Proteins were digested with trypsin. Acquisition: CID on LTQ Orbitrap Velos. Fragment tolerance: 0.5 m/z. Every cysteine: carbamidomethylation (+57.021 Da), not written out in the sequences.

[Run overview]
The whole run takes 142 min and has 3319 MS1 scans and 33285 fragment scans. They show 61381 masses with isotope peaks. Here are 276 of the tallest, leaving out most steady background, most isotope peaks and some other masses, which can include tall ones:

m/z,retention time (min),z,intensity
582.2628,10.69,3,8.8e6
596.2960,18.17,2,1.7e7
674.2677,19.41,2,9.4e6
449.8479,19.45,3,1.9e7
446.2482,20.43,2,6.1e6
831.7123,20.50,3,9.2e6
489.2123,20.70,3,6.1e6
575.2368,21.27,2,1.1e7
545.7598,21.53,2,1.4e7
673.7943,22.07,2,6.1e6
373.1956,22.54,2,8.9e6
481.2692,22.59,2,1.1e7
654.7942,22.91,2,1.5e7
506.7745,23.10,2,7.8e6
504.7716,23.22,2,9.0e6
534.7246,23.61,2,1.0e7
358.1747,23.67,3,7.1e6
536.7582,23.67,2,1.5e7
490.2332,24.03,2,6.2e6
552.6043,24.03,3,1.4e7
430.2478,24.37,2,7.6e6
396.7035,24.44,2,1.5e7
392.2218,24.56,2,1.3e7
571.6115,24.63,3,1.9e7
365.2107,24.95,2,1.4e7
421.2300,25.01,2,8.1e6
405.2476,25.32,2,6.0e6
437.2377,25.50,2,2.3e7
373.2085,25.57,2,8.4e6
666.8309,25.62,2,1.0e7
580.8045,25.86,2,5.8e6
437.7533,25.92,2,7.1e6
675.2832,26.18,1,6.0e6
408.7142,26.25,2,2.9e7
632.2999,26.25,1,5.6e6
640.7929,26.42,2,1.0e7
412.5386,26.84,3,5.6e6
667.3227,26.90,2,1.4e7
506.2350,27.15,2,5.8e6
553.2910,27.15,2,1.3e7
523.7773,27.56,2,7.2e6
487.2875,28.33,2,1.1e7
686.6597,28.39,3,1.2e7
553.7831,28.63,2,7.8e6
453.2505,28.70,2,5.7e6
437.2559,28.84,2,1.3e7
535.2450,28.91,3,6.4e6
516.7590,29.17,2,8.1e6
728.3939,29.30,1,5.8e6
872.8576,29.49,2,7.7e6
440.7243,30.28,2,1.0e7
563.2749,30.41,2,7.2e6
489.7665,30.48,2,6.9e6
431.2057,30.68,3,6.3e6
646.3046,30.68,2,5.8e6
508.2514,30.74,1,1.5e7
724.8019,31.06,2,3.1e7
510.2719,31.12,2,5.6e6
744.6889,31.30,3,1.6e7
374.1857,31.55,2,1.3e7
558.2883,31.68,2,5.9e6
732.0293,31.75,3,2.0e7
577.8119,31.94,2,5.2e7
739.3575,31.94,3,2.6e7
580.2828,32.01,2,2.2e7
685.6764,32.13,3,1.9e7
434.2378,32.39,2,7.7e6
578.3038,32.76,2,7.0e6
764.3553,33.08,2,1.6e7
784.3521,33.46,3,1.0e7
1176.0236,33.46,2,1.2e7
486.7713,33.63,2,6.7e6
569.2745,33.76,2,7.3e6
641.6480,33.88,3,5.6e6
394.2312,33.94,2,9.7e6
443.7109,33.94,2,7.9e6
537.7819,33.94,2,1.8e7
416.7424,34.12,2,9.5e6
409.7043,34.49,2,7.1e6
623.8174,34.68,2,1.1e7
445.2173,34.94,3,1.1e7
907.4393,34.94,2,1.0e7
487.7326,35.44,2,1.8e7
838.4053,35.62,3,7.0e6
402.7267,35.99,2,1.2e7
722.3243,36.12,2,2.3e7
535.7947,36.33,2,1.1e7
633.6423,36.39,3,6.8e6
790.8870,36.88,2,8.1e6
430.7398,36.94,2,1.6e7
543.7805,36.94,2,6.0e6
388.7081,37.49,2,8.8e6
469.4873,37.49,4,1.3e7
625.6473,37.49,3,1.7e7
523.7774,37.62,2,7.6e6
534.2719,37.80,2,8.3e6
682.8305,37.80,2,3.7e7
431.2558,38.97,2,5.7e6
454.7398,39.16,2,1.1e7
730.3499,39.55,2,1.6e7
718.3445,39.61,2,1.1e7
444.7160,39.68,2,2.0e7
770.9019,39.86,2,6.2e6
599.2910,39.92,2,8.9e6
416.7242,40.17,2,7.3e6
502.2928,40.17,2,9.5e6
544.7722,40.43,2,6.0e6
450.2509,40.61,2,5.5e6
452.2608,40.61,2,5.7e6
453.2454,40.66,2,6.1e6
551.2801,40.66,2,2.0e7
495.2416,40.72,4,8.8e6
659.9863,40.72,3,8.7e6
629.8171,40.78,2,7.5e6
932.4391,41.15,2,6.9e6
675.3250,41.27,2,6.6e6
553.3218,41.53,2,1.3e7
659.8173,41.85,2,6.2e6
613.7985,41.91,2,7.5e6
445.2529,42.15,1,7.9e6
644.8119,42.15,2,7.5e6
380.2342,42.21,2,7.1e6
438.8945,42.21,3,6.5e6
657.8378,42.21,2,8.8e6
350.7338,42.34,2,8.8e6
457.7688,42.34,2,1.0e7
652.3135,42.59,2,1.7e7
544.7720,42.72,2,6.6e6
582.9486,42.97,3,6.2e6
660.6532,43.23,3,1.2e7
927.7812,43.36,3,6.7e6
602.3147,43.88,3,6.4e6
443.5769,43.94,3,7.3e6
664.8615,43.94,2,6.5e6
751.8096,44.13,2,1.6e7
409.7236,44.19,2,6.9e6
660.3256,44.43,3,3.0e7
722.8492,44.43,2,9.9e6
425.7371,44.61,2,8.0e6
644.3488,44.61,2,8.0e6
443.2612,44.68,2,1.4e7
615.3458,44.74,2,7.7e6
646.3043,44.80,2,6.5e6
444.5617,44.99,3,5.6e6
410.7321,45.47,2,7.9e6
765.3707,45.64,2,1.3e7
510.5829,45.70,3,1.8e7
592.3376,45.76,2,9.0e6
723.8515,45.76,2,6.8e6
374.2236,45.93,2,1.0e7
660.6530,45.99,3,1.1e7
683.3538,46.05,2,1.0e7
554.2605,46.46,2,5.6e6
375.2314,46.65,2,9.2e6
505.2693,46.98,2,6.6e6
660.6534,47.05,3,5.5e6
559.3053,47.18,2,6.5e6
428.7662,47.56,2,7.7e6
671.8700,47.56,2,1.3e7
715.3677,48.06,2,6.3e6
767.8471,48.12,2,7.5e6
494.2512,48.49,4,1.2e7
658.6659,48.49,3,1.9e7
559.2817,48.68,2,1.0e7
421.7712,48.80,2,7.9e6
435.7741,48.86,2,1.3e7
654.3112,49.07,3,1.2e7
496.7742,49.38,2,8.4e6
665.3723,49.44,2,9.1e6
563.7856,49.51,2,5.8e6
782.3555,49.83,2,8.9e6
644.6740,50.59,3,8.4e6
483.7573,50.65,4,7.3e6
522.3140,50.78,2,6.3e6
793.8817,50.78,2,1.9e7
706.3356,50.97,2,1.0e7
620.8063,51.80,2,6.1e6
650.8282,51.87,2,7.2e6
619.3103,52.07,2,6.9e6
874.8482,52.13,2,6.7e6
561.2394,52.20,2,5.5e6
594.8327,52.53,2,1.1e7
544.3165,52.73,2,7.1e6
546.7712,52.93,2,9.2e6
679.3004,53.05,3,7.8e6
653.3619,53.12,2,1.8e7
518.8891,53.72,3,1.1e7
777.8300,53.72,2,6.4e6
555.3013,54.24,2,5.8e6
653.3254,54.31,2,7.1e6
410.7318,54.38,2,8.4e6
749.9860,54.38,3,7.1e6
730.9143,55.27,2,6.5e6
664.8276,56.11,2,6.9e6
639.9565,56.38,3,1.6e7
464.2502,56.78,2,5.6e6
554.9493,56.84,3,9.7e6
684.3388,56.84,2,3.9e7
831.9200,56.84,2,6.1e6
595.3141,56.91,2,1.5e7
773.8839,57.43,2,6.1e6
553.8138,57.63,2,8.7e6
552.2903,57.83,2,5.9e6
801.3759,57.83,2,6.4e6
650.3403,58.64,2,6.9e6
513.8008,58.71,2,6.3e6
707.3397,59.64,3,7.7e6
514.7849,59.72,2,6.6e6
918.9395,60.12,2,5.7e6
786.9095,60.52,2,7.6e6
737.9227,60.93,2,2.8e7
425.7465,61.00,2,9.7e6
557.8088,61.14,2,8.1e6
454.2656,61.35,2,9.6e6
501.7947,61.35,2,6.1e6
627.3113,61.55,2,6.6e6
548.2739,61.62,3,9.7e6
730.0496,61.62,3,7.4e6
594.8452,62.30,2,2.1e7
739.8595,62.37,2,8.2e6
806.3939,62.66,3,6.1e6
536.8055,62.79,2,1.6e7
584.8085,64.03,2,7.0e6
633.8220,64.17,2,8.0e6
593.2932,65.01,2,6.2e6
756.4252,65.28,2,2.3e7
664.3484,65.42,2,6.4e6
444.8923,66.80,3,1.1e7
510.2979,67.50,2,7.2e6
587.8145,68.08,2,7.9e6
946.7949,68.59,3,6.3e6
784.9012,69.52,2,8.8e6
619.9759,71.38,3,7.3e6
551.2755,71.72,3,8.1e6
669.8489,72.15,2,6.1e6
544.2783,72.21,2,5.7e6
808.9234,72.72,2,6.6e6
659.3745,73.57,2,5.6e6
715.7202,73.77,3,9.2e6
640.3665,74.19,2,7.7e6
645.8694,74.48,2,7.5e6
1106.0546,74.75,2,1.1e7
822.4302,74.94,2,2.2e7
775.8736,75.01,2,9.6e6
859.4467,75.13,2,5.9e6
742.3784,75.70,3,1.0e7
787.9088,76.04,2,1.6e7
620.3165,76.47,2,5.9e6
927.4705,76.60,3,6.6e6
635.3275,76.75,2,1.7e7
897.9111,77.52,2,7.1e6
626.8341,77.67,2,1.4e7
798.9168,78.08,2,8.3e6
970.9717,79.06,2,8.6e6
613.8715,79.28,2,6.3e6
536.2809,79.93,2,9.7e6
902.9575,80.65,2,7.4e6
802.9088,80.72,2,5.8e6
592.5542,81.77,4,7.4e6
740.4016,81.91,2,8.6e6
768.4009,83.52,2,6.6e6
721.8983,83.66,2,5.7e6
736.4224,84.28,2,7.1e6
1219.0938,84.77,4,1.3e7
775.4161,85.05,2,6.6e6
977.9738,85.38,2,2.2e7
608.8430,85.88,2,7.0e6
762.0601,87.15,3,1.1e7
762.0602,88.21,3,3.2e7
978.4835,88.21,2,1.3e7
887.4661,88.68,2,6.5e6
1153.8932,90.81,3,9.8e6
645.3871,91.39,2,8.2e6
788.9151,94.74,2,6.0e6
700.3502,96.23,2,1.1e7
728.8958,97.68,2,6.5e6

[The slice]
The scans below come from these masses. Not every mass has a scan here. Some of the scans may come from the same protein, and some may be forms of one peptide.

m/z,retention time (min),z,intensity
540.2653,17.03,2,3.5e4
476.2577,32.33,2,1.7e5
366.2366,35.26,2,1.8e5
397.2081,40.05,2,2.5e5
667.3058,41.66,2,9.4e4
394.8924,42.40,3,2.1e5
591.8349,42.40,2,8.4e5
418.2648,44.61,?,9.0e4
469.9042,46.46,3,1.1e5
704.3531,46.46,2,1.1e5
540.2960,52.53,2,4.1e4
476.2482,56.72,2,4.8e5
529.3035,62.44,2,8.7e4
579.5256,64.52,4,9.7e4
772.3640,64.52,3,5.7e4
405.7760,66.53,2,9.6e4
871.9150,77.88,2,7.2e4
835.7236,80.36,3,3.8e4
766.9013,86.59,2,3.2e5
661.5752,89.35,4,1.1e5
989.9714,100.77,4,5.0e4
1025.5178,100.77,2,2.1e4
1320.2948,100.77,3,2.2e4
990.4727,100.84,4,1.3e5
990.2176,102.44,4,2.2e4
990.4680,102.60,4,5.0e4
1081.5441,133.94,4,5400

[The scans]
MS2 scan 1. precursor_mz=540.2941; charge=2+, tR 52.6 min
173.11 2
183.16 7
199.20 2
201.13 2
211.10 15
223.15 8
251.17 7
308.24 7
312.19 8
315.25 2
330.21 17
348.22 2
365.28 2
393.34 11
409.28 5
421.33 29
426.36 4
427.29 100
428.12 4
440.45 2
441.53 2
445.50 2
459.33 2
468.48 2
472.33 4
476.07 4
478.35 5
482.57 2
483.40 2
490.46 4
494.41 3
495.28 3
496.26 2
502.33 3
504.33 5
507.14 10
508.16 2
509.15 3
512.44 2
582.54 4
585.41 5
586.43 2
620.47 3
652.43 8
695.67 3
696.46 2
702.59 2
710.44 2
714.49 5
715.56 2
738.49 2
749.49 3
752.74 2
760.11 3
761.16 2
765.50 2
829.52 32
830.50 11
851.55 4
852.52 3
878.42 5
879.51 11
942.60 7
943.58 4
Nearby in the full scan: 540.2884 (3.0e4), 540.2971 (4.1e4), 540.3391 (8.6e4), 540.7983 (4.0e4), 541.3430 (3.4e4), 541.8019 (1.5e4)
Best match: HIDELSLPR, probability 0.80
Peak annotations:
223.15  a2+
251.17  b2+
348.22  b3-H2O+
472.33  y4+
495.28  b4+
585.41  y5+
586.43  y5+ isotope
714.49  y6+
715.56  y6+ isotope
829.52  y7+
830.50  y7+ isotope
942.60  y8+
943.58  y8+ isotope

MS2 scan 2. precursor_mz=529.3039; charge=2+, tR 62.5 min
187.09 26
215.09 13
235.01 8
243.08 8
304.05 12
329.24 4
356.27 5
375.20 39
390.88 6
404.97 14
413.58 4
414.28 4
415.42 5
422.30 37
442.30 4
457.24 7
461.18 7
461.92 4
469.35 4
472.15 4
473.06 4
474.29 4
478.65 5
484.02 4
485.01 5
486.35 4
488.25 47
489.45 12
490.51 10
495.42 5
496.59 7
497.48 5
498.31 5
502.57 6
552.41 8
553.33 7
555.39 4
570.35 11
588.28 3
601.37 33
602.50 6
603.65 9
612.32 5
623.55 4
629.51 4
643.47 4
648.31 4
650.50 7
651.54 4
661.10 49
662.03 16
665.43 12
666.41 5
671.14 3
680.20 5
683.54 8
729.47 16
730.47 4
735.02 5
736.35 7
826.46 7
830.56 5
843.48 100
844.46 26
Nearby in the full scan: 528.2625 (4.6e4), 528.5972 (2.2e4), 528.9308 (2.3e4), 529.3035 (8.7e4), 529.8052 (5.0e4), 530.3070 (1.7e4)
Best match: LTIQVQEAR, probability 0.80 or TLLEKYYK, probability 0.05
More than one sequence is compatible with the scan.
Peak annotations (best match):
187.09  a2+
215.09  b2+
243.08  y4-H2O++
375.20  y3+
422.30  y7++
555.39  b5+
665.43  b6-H2O+
683.54  b6+
826.46  y7-NH3+
843.48  y7+
844.46  y7+ isotope

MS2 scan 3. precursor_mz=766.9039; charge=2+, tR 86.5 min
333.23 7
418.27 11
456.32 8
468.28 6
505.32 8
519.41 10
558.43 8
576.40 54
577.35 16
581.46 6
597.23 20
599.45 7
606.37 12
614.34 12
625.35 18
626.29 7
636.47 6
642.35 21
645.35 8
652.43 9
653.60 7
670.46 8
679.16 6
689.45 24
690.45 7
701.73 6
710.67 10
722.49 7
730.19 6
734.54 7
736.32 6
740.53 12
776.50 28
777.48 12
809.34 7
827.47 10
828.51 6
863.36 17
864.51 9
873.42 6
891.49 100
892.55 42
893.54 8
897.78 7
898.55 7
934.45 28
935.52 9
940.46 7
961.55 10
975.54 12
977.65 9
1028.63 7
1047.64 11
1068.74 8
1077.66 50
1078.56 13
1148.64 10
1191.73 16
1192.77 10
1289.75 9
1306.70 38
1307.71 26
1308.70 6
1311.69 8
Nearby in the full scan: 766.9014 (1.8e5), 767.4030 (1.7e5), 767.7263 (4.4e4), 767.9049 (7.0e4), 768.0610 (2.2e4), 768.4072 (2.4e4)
Best match: SALLTLAEQTGDWK, probability 0.90
Peak annotations:
333.23  y2+
468.28  b5-H2O+
505.32  y4+
581.46  b6-H2O+
599.45  b6+
606.37  y5+
652.43  b7-H2O+
670.46  b7+
734.54  y6+
863.36  y7+
864.51  y7+ isotope
934.45  y8+
935.52  y8+ isotope
1028.63  b10+
1047.64  y9+
1068.74  b11-NH3+
1148.64  y10+

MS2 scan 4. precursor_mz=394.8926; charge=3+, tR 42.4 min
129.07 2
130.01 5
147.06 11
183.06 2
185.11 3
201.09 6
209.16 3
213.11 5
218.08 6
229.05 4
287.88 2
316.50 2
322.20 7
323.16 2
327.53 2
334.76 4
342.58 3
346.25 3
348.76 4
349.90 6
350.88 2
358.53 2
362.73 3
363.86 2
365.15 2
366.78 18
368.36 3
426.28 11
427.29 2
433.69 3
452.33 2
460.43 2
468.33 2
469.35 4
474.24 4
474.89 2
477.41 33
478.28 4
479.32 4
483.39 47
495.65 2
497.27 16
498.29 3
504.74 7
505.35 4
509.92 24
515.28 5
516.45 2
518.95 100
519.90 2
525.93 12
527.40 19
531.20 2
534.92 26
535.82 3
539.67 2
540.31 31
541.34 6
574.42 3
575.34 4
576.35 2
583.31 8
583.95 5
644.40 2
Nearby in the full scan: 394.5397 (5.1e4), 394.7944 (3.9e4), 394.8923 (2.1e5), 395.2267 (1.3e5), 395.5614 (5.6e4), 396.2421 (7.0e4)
Best match: AHIAFKPTVAQ, probability 0.99
Peak annotations:
129.07  y1-H2O+
130.01  y1-NH3+
147.06  y1+
201.09  y2-NH3+
209.16  b2+
218.08  y2+
483.39  b9++
497.27  y5-H2O+
509.92  b10-H2O++
515.28  y5+
516.45  y5+ isotope
518.95  b10++
540.31  b5+
541.34  b5+ isotope

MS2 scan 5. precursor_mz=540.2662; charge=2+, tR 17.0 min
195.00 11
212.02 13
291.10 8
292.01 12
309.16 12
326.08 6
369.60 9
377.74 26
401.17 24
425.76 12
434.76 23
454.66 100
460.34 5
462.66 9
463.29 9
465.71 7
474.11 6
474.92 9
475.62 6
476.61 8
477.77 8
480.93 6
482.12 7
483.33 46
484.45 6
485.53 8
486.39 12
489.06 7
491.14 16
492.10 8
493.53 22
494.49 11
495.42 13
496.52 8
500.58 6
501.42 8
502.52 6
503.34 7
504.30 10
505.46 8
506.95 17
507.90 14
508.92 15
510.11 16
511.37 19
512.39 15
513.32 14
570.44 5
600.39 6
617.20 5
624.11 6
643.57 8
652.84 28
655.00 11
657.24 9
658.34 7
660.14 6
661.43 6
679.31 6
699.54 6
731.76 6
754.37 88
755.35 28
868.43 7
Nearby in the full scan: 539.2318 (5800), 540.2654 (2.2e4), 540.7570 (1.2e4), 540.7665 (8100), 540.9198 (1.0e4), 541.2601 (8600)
Best match: NPNPGAQPER, probability 0.90
Peak annotations:
195.00  b2-NH3+
212.02  b2+
309.16  b3-NH3+
326.08  b3+
377.74  y7++
401.17  y3+
434.76  y8++
483.33  y9++
600.39  y5+
657.24  y6+
679.31  b7+
754.37  y7+
755.35  y7+ isotope
868.43  y8+

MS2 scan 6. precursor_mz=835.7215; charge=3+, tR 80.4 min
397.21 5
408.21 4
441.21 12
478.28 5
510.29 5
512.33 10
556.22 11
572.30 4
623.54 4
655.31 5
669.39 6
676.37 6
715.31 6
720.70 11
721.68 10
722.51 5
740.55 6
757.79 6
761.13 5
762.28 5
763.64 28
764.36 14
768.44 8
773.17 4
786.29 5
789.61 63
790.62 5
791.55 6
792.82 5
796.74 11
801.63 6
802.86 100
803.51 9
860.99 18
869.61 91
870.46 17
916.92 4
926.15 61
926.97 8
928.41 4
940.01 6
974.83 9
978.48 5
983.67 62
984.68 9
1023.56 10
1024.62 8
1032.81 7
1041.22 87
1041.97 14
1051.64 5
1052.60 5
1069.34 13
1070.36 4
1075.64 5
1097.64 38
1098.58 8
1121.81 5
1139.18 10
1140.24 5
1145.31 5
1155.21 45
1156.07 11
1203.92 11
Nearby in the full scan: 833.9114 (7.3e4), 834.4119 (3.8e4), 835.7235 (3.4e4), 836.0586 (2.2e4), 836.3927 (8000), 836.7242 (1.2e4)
Best match: VPDIDDICPENVDISETDFRR, probability 0.99
Peak annotations:
478.28  y3+
512.33  y8++ or a5+
655.31  b6+
768.44  b7+
789.61  y13++
802.86  y20+++
869.61  y14++
926.15  y15++
928.41  b8+
983.67  y16++
1023.56  y8+
1024.62  y8+ isotope
1041.22  y17++
1097.64  y18++
1155.21  y19++
1203.92  y20++

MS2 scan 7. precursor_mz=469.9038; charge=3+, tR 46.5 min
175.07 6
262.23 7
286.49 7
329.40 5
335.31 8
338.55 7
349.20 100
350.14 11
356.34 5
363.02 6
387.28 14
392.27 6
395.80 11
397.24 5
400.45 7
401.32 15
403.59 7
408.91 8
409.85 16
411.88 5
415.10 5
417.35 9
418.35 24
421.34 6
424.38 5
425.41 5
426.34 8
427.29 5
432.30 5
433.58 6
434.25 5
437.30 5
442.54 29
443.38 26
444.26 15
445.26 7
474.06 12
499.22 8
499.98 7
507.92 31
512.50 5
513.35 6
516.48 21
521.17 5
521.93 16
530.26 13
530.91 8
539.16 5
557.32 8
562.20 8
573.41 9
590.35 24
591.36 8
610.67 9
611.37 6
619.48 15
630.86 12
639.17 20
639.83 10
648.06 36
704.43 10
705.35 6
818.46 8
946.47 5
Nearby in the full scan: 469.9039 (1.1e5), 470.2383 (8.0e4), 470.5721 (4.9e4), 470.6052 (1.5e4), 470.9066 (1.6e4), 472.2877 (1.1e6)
Best match: LGDRDFNQLSSR, probability 0.99
Peak annotations:
262.23  y2+
349.20  y3+
350.14  y3+ isotope
409.85  b7++
417.35  y7-H2O++
474.06  b8++
530.26  b9++
557.32  b5+
590.35  y5+
591.36  y5+ isotope
619.48  y10++
648.06  y11++
704.43  y6+ or b6+
818.46  b7+
946.47  b8+

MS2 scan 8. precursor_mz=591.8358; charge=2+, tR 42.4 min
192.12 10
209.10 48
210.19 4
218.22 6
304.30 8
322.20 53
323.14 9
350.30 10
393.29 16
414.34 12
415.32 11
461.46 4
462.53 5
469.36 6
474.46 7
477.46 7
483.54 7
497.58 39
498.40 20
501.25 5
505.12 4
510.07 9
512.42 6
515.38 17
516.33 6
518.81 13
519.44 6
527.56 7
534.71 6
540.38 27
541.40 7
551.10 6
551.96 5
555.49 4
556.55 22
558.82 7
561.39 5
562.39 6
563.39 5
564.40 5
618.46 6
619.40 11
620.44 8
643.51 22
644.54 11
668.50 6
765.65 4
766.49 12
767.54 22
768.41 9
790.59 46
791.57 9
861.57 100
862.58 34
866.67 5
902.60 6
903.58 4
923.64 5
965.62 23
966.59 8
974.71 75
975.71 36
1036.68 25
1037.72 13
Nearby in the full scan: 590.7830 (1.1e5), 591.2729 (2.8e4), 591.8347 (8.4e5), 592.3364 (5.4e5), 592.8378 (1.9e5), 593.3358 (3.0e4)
Same neutral mass as scan 4, in a different charge state and at about the same time. Recurring here: scan 4's b2+, b5+, y2+ and y5+.
Best match: AHIAFKPTVAQ, probability 0.99
Peak annotations:
192.12  b2-NH3+
209.10  b2+
218.22  y2+
304.30  b3-H2O+
322.20  b3+
393.29  b4+
512.42  a5+
515.38  y5+
516.33  y5+ isotope
540.38  b5+
541.40  b5+ isotope
556.55  y10++
643.51  y6+
644.54  y6+ isotope
668.50  b6+
765.65  b7+
790.59  y7+
791.57  y7+ isotope
861.57  y8+
862.58  y8+ isotope
866.67  b8+
965.62  b9+
966.59  b9+ isotope
974.71  y9+
975.71  y9+ isotope
1036.68  b10+
1037.72  b10+ isotope

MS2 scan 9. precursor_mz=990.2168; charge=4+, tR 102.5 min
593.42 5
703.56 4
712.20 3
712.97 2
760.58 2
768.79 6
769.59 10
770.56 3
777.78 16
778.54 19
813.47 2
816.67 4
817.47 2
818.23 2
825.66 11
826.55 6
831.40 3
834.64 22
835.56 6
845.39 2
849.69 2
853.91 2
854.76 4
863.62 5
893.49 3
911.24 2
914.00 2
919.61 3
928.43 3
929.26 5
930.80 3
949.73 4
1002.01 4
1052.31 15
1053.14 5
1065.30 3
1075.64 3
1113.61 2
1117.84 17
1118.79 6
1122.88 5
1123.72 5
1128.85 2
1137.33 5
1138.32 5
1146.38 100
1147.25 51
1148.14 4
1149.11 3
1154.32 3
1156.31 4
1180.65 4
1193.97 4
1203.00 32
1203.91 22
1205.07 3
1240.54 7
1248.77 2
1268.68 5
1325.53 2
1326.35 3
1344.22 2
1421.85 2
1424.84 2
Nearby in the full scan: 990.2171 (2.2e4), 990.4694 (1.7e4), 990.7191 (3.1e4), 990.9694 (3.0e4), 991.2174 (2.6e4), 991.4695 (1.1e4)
Best match: HLIQTPSGCGEQNMIGMTPTVIAVHYLDSTDQ(+0.98)WEK, probability 0.30 or HLIQTPSGCGEQN(+0.98)MIGMTPTVIAVHYLDSTDQWEK, probability 0.15
Positional isomers that this scan does not fully resolve.
Peak annotations (best match):
593.42  b5+
777.78  b7+ or b14++
816.67  b8-H2O+
817.47  b8-H2O+ isotope
834.64  b8+
835.56  b8+ isotope
1146.38  y20++
1180.65  b11+
1203.00  y21++

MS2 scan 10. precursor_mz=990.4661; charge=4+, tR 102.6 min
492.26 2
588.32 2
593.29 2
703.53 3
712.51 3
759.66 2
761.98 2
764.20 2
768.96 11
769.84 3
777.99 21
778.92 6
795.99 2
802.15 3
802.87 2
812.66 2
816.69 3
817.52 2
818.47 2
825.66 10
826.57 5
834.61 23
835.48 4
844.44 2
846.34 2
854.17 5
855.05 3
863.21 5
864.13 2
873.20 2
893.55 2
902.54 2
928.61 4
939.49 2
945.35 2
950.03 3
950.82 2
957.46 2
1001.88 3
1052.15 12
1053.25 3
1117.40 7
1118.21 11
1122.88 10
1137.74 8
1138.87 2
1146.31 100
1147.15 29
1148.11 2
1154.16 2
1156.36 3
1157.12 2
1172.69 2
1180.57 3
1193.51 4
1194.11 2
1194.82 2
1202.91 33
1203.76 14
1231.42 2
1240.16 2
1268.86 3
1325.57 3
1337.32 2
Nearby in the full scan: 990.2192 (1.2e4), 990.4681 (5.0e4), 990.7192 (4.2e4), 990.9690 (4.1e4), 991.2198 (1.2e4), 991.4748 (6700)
Best match: HLIQTPSGCGEQN(+0.98)MIGMTPTVIAVHYLDSTDQWEK via the M+1 peak, probability 0.70 or HLIQTPSGCGEQ(+0.98)NMIGMTPTVIAVHYLDSTDQWEK via the M+1 peak, probability 0.10
Peak annotations (best match):
593.29  b5+
712.51  b13++
768.96  b14-H2O++
777.99  b14++
825.66  b15-H2O++
834.61  b15++ or b8+
928.61  b17++
1052.15  y18++
1122.88  y30+++
1146.31  y20++
1180.57  b11+
1202.91  y21++
1325.57  y23++

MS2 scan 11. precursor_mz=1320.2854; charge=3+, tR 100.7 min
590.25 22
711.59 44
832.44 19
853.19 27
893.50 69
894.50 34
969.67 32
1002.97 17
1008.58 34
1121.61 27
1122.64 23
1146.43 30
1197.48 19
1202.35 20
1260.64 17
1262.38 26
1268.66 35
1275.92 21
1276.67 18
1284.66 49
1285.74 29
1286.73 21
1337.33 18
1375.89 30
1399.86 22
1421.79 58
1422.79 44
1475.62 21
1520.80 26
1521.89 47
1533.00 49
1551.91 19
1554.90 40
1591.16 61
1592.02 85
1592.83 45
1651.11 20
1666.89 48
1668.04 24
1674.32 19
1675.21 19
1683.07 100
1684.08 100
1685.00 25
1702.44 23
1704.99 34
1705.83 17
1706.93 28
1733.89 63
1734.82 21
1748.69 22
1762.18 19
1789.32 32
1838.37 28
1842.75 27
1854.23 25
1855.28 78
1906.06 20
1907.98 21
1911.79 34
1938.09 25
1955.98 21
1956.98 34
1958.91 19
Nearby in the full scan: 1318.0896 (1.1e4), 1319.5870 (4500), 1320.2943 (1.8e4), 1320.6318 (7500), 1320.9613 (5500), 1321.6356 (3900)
Best match: HLIQTPSGCGEQ(+0.98)NMIGMTPTVIAVHYLDSTDQWEK via the M+1 peak, probability 0.85 or HLIQTPSGCGEQNMIGMTPTVIAVHYLDSTDQ(+0.98)WEK via the M+1 peak, probability 0.05
Peak annotations (best match):
711.59  y11++
853.19  y14++
893.50  y7+
894.50  y7+ isotope
1008.58  y8+
1121.61  y9+
1122.64  y9+ isotope
1146.43  y20++
1284.66  y10+
1285.74  y10+ isotope
1421.79  y11+
1422.79  y11+ isotope
1520.80  y12+
1554.90  b14+
1591.16  y28++
1592.02  y13+
1592.83  y13+ isotope
1704.99  y14+
1705.83  y14+ isotope
1706.93  b16-H2O+
1733.89  y31++
1956.98  b18+

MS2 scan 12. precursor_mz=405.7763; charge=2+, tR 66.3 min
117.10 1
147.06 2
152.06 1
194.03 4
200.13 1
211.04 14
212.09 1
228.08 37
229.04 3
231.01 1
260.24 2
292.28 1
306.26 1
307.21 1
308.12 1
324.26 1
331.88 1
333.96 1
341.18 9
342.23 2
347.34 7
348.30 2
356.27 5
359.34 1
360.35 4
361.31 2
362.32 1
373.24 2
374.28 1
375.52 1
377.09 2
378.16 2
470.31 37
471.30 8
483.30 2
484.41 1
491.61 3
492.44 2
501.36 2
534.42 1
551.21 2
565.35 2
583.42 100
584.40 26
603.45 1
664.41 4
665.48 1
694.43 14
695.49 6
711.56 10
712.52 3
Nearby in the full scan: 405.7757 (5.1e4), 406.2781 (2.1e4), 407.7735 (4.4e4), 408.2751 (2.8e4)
Best match: VQIPILK, probability 0.90
Peak annotations:
147.06  y1+
211.04  b2-NH3+
228.08  b2+
260.24  y2+
341.18  b3+
470.31  y4+
471.30  y4+ isotope
551.21  b5+
583.42  y5+
584.40  y5+ isotope
664.41  b6+
665.48  b6+ isotope
694.43  y6-NH3+
695.49  y6-NH3+ isotope
711.56  y6+
712.52  y6+ isotope

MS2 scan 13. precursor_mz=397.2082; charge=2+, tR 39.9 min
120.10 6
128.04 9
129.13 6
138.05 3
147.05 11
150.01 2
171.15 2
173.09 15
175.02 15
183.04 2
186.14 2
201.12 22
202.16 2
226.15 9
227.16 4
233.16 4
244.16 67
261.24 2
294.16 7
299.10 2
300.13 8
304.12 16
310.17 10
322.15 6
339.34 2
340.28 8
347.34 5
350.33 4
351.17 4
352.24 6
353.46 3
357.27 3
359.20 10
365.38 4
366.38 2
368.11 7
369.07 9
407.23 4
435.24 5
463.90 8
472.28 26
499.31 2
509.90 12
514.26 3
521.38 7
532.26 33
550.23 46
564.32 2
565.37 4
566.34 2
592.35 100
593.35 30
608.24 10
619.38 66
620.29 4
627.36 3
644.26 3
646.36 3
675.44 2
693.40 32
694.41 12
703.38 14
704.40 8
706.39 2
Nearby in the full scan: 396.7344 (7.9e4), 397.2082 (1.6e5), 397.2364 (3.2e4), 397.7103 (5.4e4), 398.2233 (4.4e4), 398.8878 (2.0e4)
Best match: SSFIDPK, probability 0.99
Peak annotations:
120.10  immonium F
147.05  a2+ or y1+
175.02  b2+
226.15  y2-H2O+
244.16  y2+
294.16  a3+
304.12  b3-H2O+
310.17  y5++
322.15  b3+
359.20  y3+
407.23  a4+
435.24  b4+
472.28  y4+
532.26  b5-H2O+
550.23  b5+
619.38  y5+
620.29  y5+ isotope
706.39  y6+

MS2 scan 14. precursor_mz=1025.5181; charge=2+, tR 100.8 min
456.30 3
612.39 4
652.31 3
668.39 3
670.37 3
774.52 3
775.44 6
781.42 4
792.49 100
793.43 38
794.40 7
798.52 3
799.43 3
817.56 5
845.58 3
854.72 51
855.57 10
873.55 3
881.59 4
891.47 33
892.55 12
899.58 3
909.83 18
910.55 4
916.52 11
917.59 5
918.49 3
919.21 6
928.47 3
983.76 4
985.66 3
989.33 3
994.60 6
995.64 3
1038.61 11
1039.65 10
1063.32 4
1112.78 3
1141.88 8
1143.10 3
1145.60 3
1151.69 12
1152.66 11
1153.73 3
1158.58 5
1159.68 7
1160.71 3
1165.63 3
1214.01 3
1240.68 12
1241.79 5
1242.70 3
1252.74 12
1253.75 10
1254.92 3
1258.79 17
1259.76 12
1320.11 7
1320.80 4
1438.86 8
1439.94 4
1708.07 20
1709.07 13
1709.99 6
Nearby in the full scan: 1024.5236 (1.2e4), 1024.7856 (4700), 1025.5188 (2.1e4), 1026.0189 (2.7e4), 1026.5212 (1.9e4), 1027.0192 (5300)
Best match: LTQPGDWTLFVPTNDAFK, probability 0.90
Peak annotations:
612.39  b6+
774.52  y7-H2O+
775.44  y7-NH3+
781.42  b7-NH3+
792.49  y7+
793.43  y7+ isotope
798.52  b7+
854.72  y15++
873.55  y8-H2O+
881.59  b8-H2O+
891.47  y8+
892.55  y8+ isotope
899.58  b8+
909.83  y16-H2O++
994.60  b9-H2O+
1038.61  y9+
1151.69  y10+
1152.66  y10+ isotope
1159.68  b10+
1160.71  b10+ isotope
1240.68  b11-H2O+
1252.74  y11+
1253.75  y11+ isotope
1258.79  b11+
1259.76  b11+ isotope
1438.86  y12+
1708.07  y15+
1709.07  y15+ isotope

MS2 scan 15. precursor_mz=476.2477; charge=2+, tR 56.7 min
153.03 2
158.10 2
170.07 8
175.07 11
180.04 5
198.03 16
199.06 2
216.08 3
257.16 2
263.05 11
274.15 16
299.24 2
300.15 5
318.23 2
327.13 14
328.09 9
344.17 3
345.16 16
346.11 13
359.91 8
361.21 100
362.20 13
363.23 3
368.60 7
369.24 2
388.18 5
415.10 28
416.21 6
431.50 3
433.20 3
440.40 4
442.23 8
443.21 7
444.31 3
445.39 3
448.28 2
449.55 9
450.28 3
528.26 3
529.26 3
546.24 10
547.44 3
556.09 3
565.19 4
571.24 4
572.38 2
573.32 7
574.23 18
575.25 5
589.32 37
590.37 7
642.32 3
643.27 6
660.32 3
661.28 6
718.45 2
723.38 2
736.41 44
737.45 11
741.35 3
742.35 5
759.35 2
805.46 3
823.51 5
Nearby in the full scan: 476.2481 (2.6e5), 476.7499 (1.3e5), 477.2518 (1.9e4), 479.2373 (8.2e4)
Best match: QSFDLSVR, probability 0.95
Peak annotations:
158.10  y1-NH3+
175.07  y1+
198.03  b2-H2O+
216.08  b2+
257.16  y2-NH3+
274.15  y2+
344.17  y3-NH3+
345.16  b3-H2O+
361.21  y3+
362.20  y3+ isotope
571.24  y5-H2O+
573.32  b5-H2O+
574.23  b5-NH3+
575.25  b5-NH3+ isotope
589.32  y5+
590.37  y5+ isotope
660.32  b6-H2O+
661.28  b6-NH3+
718.45  y6-H2O+
736.41  y6+
737.45  y6+ isotope
759.35  b7-H2O+
805.46  y7-H2O+
823.51  y7+

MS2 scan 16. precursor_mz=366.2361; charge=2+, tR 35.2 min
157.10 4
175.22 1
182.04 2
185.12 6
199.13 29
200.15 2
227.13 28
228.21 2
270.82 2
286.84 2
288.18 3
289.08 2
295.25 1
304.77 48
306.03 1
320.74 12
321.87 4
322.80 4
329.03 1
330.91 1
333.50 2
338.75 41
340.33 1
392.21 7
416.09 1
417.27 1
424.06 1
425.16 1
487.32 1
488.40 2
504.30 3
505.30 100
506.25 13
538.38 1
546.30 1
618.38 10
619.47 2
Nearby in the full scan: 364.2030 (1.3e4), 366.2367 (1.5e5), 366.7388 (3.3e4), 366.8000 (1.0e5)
Best match: LILSASK, probability 0.35 or LLLSASK, probability 0.35
The sequence fits with Ile and with Leu.
Peak annotations (best match):
199.13  a2+
227.13  b2+
288.18  y3-NH3+
392.21  y4+
505.30  y5+
506.25  y5+ isotope
618.38  y6+
619.47  y6+ isotope

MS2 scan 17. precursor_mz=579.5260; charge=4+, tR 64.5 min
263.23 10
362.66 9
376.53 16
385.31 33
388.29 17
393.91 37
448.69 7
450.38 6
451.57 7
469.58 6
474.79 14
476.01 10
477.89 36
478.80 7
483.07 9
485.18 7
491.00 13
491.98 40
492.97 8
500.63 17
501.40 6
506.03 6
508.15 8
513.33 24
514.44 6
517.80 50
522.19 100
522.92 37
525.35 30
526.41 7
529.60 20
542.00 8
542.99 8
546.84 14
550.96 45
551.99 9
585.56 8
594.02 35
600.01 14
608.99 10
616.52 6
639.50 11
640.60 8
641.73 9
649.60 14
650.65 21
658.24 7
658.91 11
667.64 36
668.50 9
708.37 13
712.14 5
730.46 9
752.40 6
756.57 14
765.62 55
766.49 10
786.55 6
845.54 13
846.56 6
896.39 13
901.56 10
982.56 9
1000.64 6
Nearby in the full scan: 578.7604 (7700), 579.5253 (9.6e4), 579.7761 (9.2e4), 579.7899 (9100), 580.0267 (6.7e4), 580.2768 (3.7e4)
Best match: DDLRTEDHFSVVDFNHNVR, probability 0.99
Peak annotations:
263.23  y4++
388.29  y3+
393.91  y6++
491.98  b8++
525.35  y4+
526.41  y4+ isotope
529.60  y13+++
594.02  y10++
608.99  b10++
639.50  y5+
667.64  y11++
730.46  b6+
756.57  b13-H2O++
765.62  b13++
786.55  y6+
845.54  b7+
846.56  b7+ isotope
896.39  b15++
901.56  y7+
982.56  b8+ or y8-H2O+
1000.64  y8+

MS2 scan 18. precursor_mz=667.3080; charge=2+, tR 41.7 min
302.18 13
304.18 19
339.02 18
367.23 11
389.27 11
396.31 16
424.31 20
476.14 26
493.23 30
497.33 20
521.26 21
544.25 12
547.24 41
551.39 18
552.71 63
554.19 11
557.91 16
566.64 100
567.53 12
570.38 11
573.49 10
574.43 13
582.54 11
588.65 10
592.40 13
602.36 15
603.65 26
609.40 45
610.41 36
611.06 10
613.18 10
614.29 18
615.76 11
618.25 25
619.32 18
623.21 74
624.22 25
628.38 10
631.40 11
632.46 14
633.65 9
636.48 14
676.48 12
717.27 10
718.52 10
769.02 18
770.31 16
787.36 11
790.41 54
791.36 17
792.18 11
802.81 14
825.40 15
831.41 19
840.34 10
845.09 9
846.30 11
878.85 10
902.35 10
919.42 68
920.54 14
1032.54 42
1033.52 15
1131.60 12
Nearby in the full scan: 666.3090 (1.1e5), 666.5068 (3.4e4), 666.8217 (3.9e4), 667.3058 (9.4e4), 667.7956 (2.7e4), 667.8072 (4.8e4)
Best match: AMVIENEAGDER, probability 0.99
Peak annotations:
302.18  b3+
304.18  y2+
476.14  y4+
544.25  b5+
547.24  y5+
566.64  y10++
787.36  b7+
790.41  y7+
791.36  y7+ isotope
840.34  b8-H2O+
902.35  y8-NH3+
919.42  y8+
920.54  y8+ isotope
1032.54  y9+
1033.52  y9+ isotope
1131.60  y10+

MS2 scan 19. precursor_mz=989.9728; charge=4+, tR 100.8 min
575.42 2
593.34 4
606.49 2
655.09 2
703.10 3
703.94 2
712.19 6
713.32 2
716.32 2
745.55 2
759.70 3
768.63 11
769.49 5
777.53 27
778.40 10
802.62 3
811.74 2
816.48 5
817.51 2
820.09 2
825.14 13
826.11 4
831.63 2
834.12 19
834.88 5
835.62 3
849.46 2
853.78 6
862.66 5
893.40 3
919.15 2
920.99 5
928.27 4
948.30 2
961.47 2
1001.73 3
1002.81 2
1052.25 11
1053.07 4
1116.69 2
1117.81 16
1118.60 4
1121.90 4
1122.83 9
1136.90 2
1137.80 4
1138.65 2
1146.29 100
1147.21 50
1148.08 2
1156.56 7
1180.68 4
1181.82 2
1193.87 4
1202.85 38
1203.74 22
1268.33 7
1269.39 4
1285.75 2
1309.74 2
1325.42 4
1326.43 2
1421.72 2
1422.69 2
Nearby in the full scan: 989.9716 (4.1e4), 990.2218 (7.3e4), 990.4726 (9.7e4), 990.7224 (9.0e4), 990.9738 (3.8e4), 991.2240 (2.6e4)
Best match: HLIQTPSGCGEQNMIGMTPTVIAVHYLDSTDQWEK, probability 0.90
Peak annotations:
759.70  b7-H2O+
768.63  b14-H2O++
777.53  b7+ or b14++
825.14  b15-H2O++
834.12  b15++
928.27  b17++
1001.73  y17++
1052.25  y18++
1117.81  y19++
1121.90  y9+
1146.29  y20++
1180.68  b11+
1181.82  b11+ isotope
1202.85  y21++
1325.42  y23++

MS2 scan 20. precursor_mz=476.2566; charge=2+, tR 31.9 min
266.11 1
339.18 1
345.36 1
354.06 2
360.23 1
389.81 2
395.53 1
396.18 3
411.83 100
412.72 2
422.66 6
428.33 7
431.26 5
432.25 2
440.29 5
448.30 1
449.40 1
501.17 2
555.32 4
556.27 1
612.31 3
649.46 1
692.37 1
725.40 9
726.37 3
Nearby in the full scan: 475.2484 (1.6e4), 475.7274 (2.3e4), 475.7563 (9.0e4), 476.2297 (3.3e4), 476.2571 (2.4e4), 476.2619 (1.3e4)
Best match: no confident match

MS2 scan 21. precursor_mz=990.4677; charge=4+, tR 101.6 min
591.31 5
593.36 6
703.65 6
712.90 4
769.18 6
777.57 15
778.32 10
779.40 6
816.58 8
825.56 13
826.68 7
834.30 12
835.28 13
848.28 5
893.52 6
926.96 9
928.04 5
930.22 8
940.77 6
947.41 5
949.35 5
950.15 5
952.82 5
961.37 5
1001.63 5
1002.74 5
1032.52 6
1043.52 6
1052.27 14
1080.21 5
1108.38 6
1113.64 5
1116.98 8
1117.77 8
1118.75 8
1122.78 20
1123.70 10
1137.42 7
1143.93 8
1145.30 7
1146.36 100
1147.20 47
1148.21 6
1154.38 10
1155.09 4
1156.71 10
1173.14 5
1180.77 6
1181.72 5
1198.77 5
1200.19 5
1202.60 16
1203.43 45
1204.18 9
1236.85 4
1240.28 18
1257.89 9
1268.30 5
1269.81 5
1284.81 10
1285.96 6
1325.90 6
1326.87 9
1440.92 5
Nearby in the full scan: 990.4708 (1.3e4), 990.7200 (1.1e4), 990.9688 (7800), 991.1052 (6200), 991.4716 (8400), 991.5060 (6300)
Best match: HLIQTPSGCGEQN(+0.98)MIGMTPTVIAVHYLDSTDQWEK via the M+1 peak, probability 0.40 or HLIQTPSGCGEQ(+0.98)N(+0.98)MIGMTPTVIAVHYLDSTDQWEK, probability 0.25 or HLIQ(+0.98)TPSGCGEQNMIGMTPTVIAVHYLDSTDQWEK via the M+1 peak, probability 0.20
Peak annotations (best match):
593.36  b5+
777.57  b7+
816.58  b8-H2O+
834.30  b8+ or b15++
893.52  y7+
926.96  y24+++
1001.63  y17++
1052.27  y18++
1118.75  b21-H2O++
1122.78  y30+++
1146.36  y20++
1180.77  b11+
1181.72  b11+ isotope
1202.60  y21++
1268.30  y22++
1284.81  y10+
1285.96  y10+ isotope
1325.90  y23++

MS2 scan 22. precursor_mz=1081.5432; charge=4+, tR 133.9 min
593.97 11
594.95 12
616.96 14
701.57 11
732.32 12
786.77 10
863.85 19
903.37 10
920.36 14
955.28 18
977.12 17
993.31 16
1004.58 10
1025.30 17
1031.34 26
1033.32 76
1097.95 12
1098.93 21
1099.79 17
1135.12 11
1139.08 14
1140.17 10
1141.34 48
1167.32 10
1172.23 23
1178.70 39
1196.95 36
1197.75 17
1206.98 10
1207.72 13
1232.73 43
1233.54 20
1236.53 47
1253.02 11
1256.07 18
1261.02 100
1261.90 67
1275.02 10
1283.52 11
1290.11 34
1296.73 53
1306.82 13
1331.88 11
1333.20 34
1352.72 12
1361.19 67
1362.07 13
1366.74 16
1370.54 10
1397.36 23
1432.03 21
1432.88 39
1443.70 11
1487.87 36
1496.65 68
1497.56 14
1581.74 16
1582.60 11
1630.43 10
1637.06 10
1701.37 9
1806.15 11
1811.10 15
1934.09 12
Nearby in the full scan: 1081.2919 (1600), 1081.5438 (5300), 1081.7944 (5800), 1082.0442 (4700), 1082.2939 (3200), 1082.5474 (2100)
Best match: VEVECSSLQEAVEAAEAGADLVLLDN(+0.98)FRPEELHPTAATLK, probability 0.75
Peak annotations:
701.57  y7+
955.28  y27+++
977.12  y17++
1031.34  y29+++
1097.95  y31+++
1178.70  y33+++
1196.95  y21++
1232.73  y22++ or b11+
1236.53  y35+++
1261.02  y23++
1290.11  y36+++
1296.73  y24++
1306.82  y12+
1361.19  y25++
1443.70  b13-NH3+
1487.87  y28-H2O++
1496.65  y28++
1581.74  y30++
1701.37  y32-H2O++
1934.09  y36++

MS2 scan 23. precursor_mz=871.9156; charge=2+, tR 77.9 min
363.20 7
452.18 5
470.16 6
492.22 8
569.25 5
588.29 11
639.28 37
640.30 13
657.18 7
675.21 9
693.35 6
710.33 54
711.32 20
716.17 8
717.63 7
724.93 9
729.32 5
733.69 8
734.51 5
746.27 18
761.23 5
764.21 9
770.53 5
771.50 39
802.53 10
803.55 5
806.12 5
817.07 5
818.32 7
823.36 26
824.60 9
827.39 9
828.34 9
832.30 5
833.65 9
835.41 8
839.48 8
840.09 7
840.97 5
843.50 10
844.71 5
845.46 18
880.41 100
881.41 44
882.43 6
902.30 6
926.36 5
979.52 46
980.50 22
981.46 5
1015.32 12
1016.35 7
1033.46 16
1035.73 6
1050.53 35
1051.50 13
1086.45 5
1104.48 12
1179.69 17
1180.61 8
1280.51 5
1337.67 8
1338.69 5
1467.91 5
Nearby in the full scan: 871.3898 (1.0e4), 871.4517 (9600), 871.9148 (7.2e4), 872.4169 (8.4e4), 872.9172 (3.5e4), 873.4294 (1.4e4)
Best match: FEEGTEAVGLAFESTR, probability 0.99
Peak annotations:
363.20  y3+
492.22  y4+
639.28  y5+
640.30  y5+ isotope
675.21  b6-H2O+
710.33  y6+
711.32  y6+ isotope
724.93  y14-H2O++
746.27  b7-H2O+
764.21  b7+
823.36  y7+
835.41  a8+
845.46  b8-H2O+
880.41  y8+
881.41  y8+ isotope
902.30  b9-H2O+
979.52  y9+
980.50  y9+ isotope
1033.46  b10+
1050.53  y10+
1051.50  y10+ isotope
1086.45  b11-H2O+
1104.48  b11+
1179.69  y11+
1180.61  y11+ isotope
1280.51  y12+
1337.67  y13+
1338.69  y13+ isotope

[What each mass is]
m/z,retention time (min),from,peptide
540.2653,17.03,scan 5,NPNPGAQPER
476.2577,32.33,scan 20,unknown
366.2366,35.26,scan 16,LILSASK (only a guess)
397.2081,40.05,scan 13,SSFIDPK
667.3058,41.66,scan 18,AMVIENEAGDER
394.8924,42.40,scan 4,AHIAFKPTVAQ
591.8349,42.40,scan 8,AHIAFKPTVAQ
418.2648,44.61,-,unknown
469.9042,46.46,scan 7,LGDRDFNQLSSR
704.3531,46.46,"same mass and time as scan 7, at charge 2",LGDRDFNQLSSR
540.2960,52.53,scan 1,HIDELSLPR (uncertain)
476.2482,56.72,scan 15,QSFDLSVR
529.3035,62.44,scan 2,LTIQVQEAR (uncertain)
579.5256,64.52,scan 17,DDLRTEDHFSVVDFNHNVR
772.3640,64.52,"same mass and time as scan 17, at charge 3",DDLRTEDHFSVVDFNHNVR
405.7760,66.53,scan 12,VQIPILK
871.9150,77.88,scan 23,FEEGTEAVGLAFESTR
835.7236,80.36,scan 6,VPDIDDICPENVDISETDFRR
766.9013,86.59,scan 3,SALLTLAEQTGDWK
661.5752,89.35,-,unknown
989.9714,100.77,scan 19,HLIQTPSGCGEQNMIGMTPTVIAVHYLDSTDQWEK
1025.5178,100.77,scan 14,LTQPGDWTLFVPTNDAFK
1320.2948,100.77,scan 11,HLIQTPSGCGEQ(+0.98)NMIGMTPTVIAVHYLDSTDQWEK via the M+1 peak
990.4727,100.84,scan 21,HLIQTPSGCGEQN(+0.98)MIGMTPTVIAVHYLDSTDQWEK via the M+1 peak (modification uncertain)
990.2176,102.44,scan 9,HLIQTPSGCGEQNMIGMTPTVIAVHYLDSTDQ(+0.98)WEK (only a guess)
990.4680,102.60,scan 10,HLIQTPSGCGEQN(+0.98)MIGMTPTVIAVHYLDSTDQWEK via the M+1 peak (uncertain)
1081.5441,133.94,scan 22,VEVECSSLQEAVEAAEAGADLVLLDN(+0.98)FRPEELHPTAATLK (uncertain)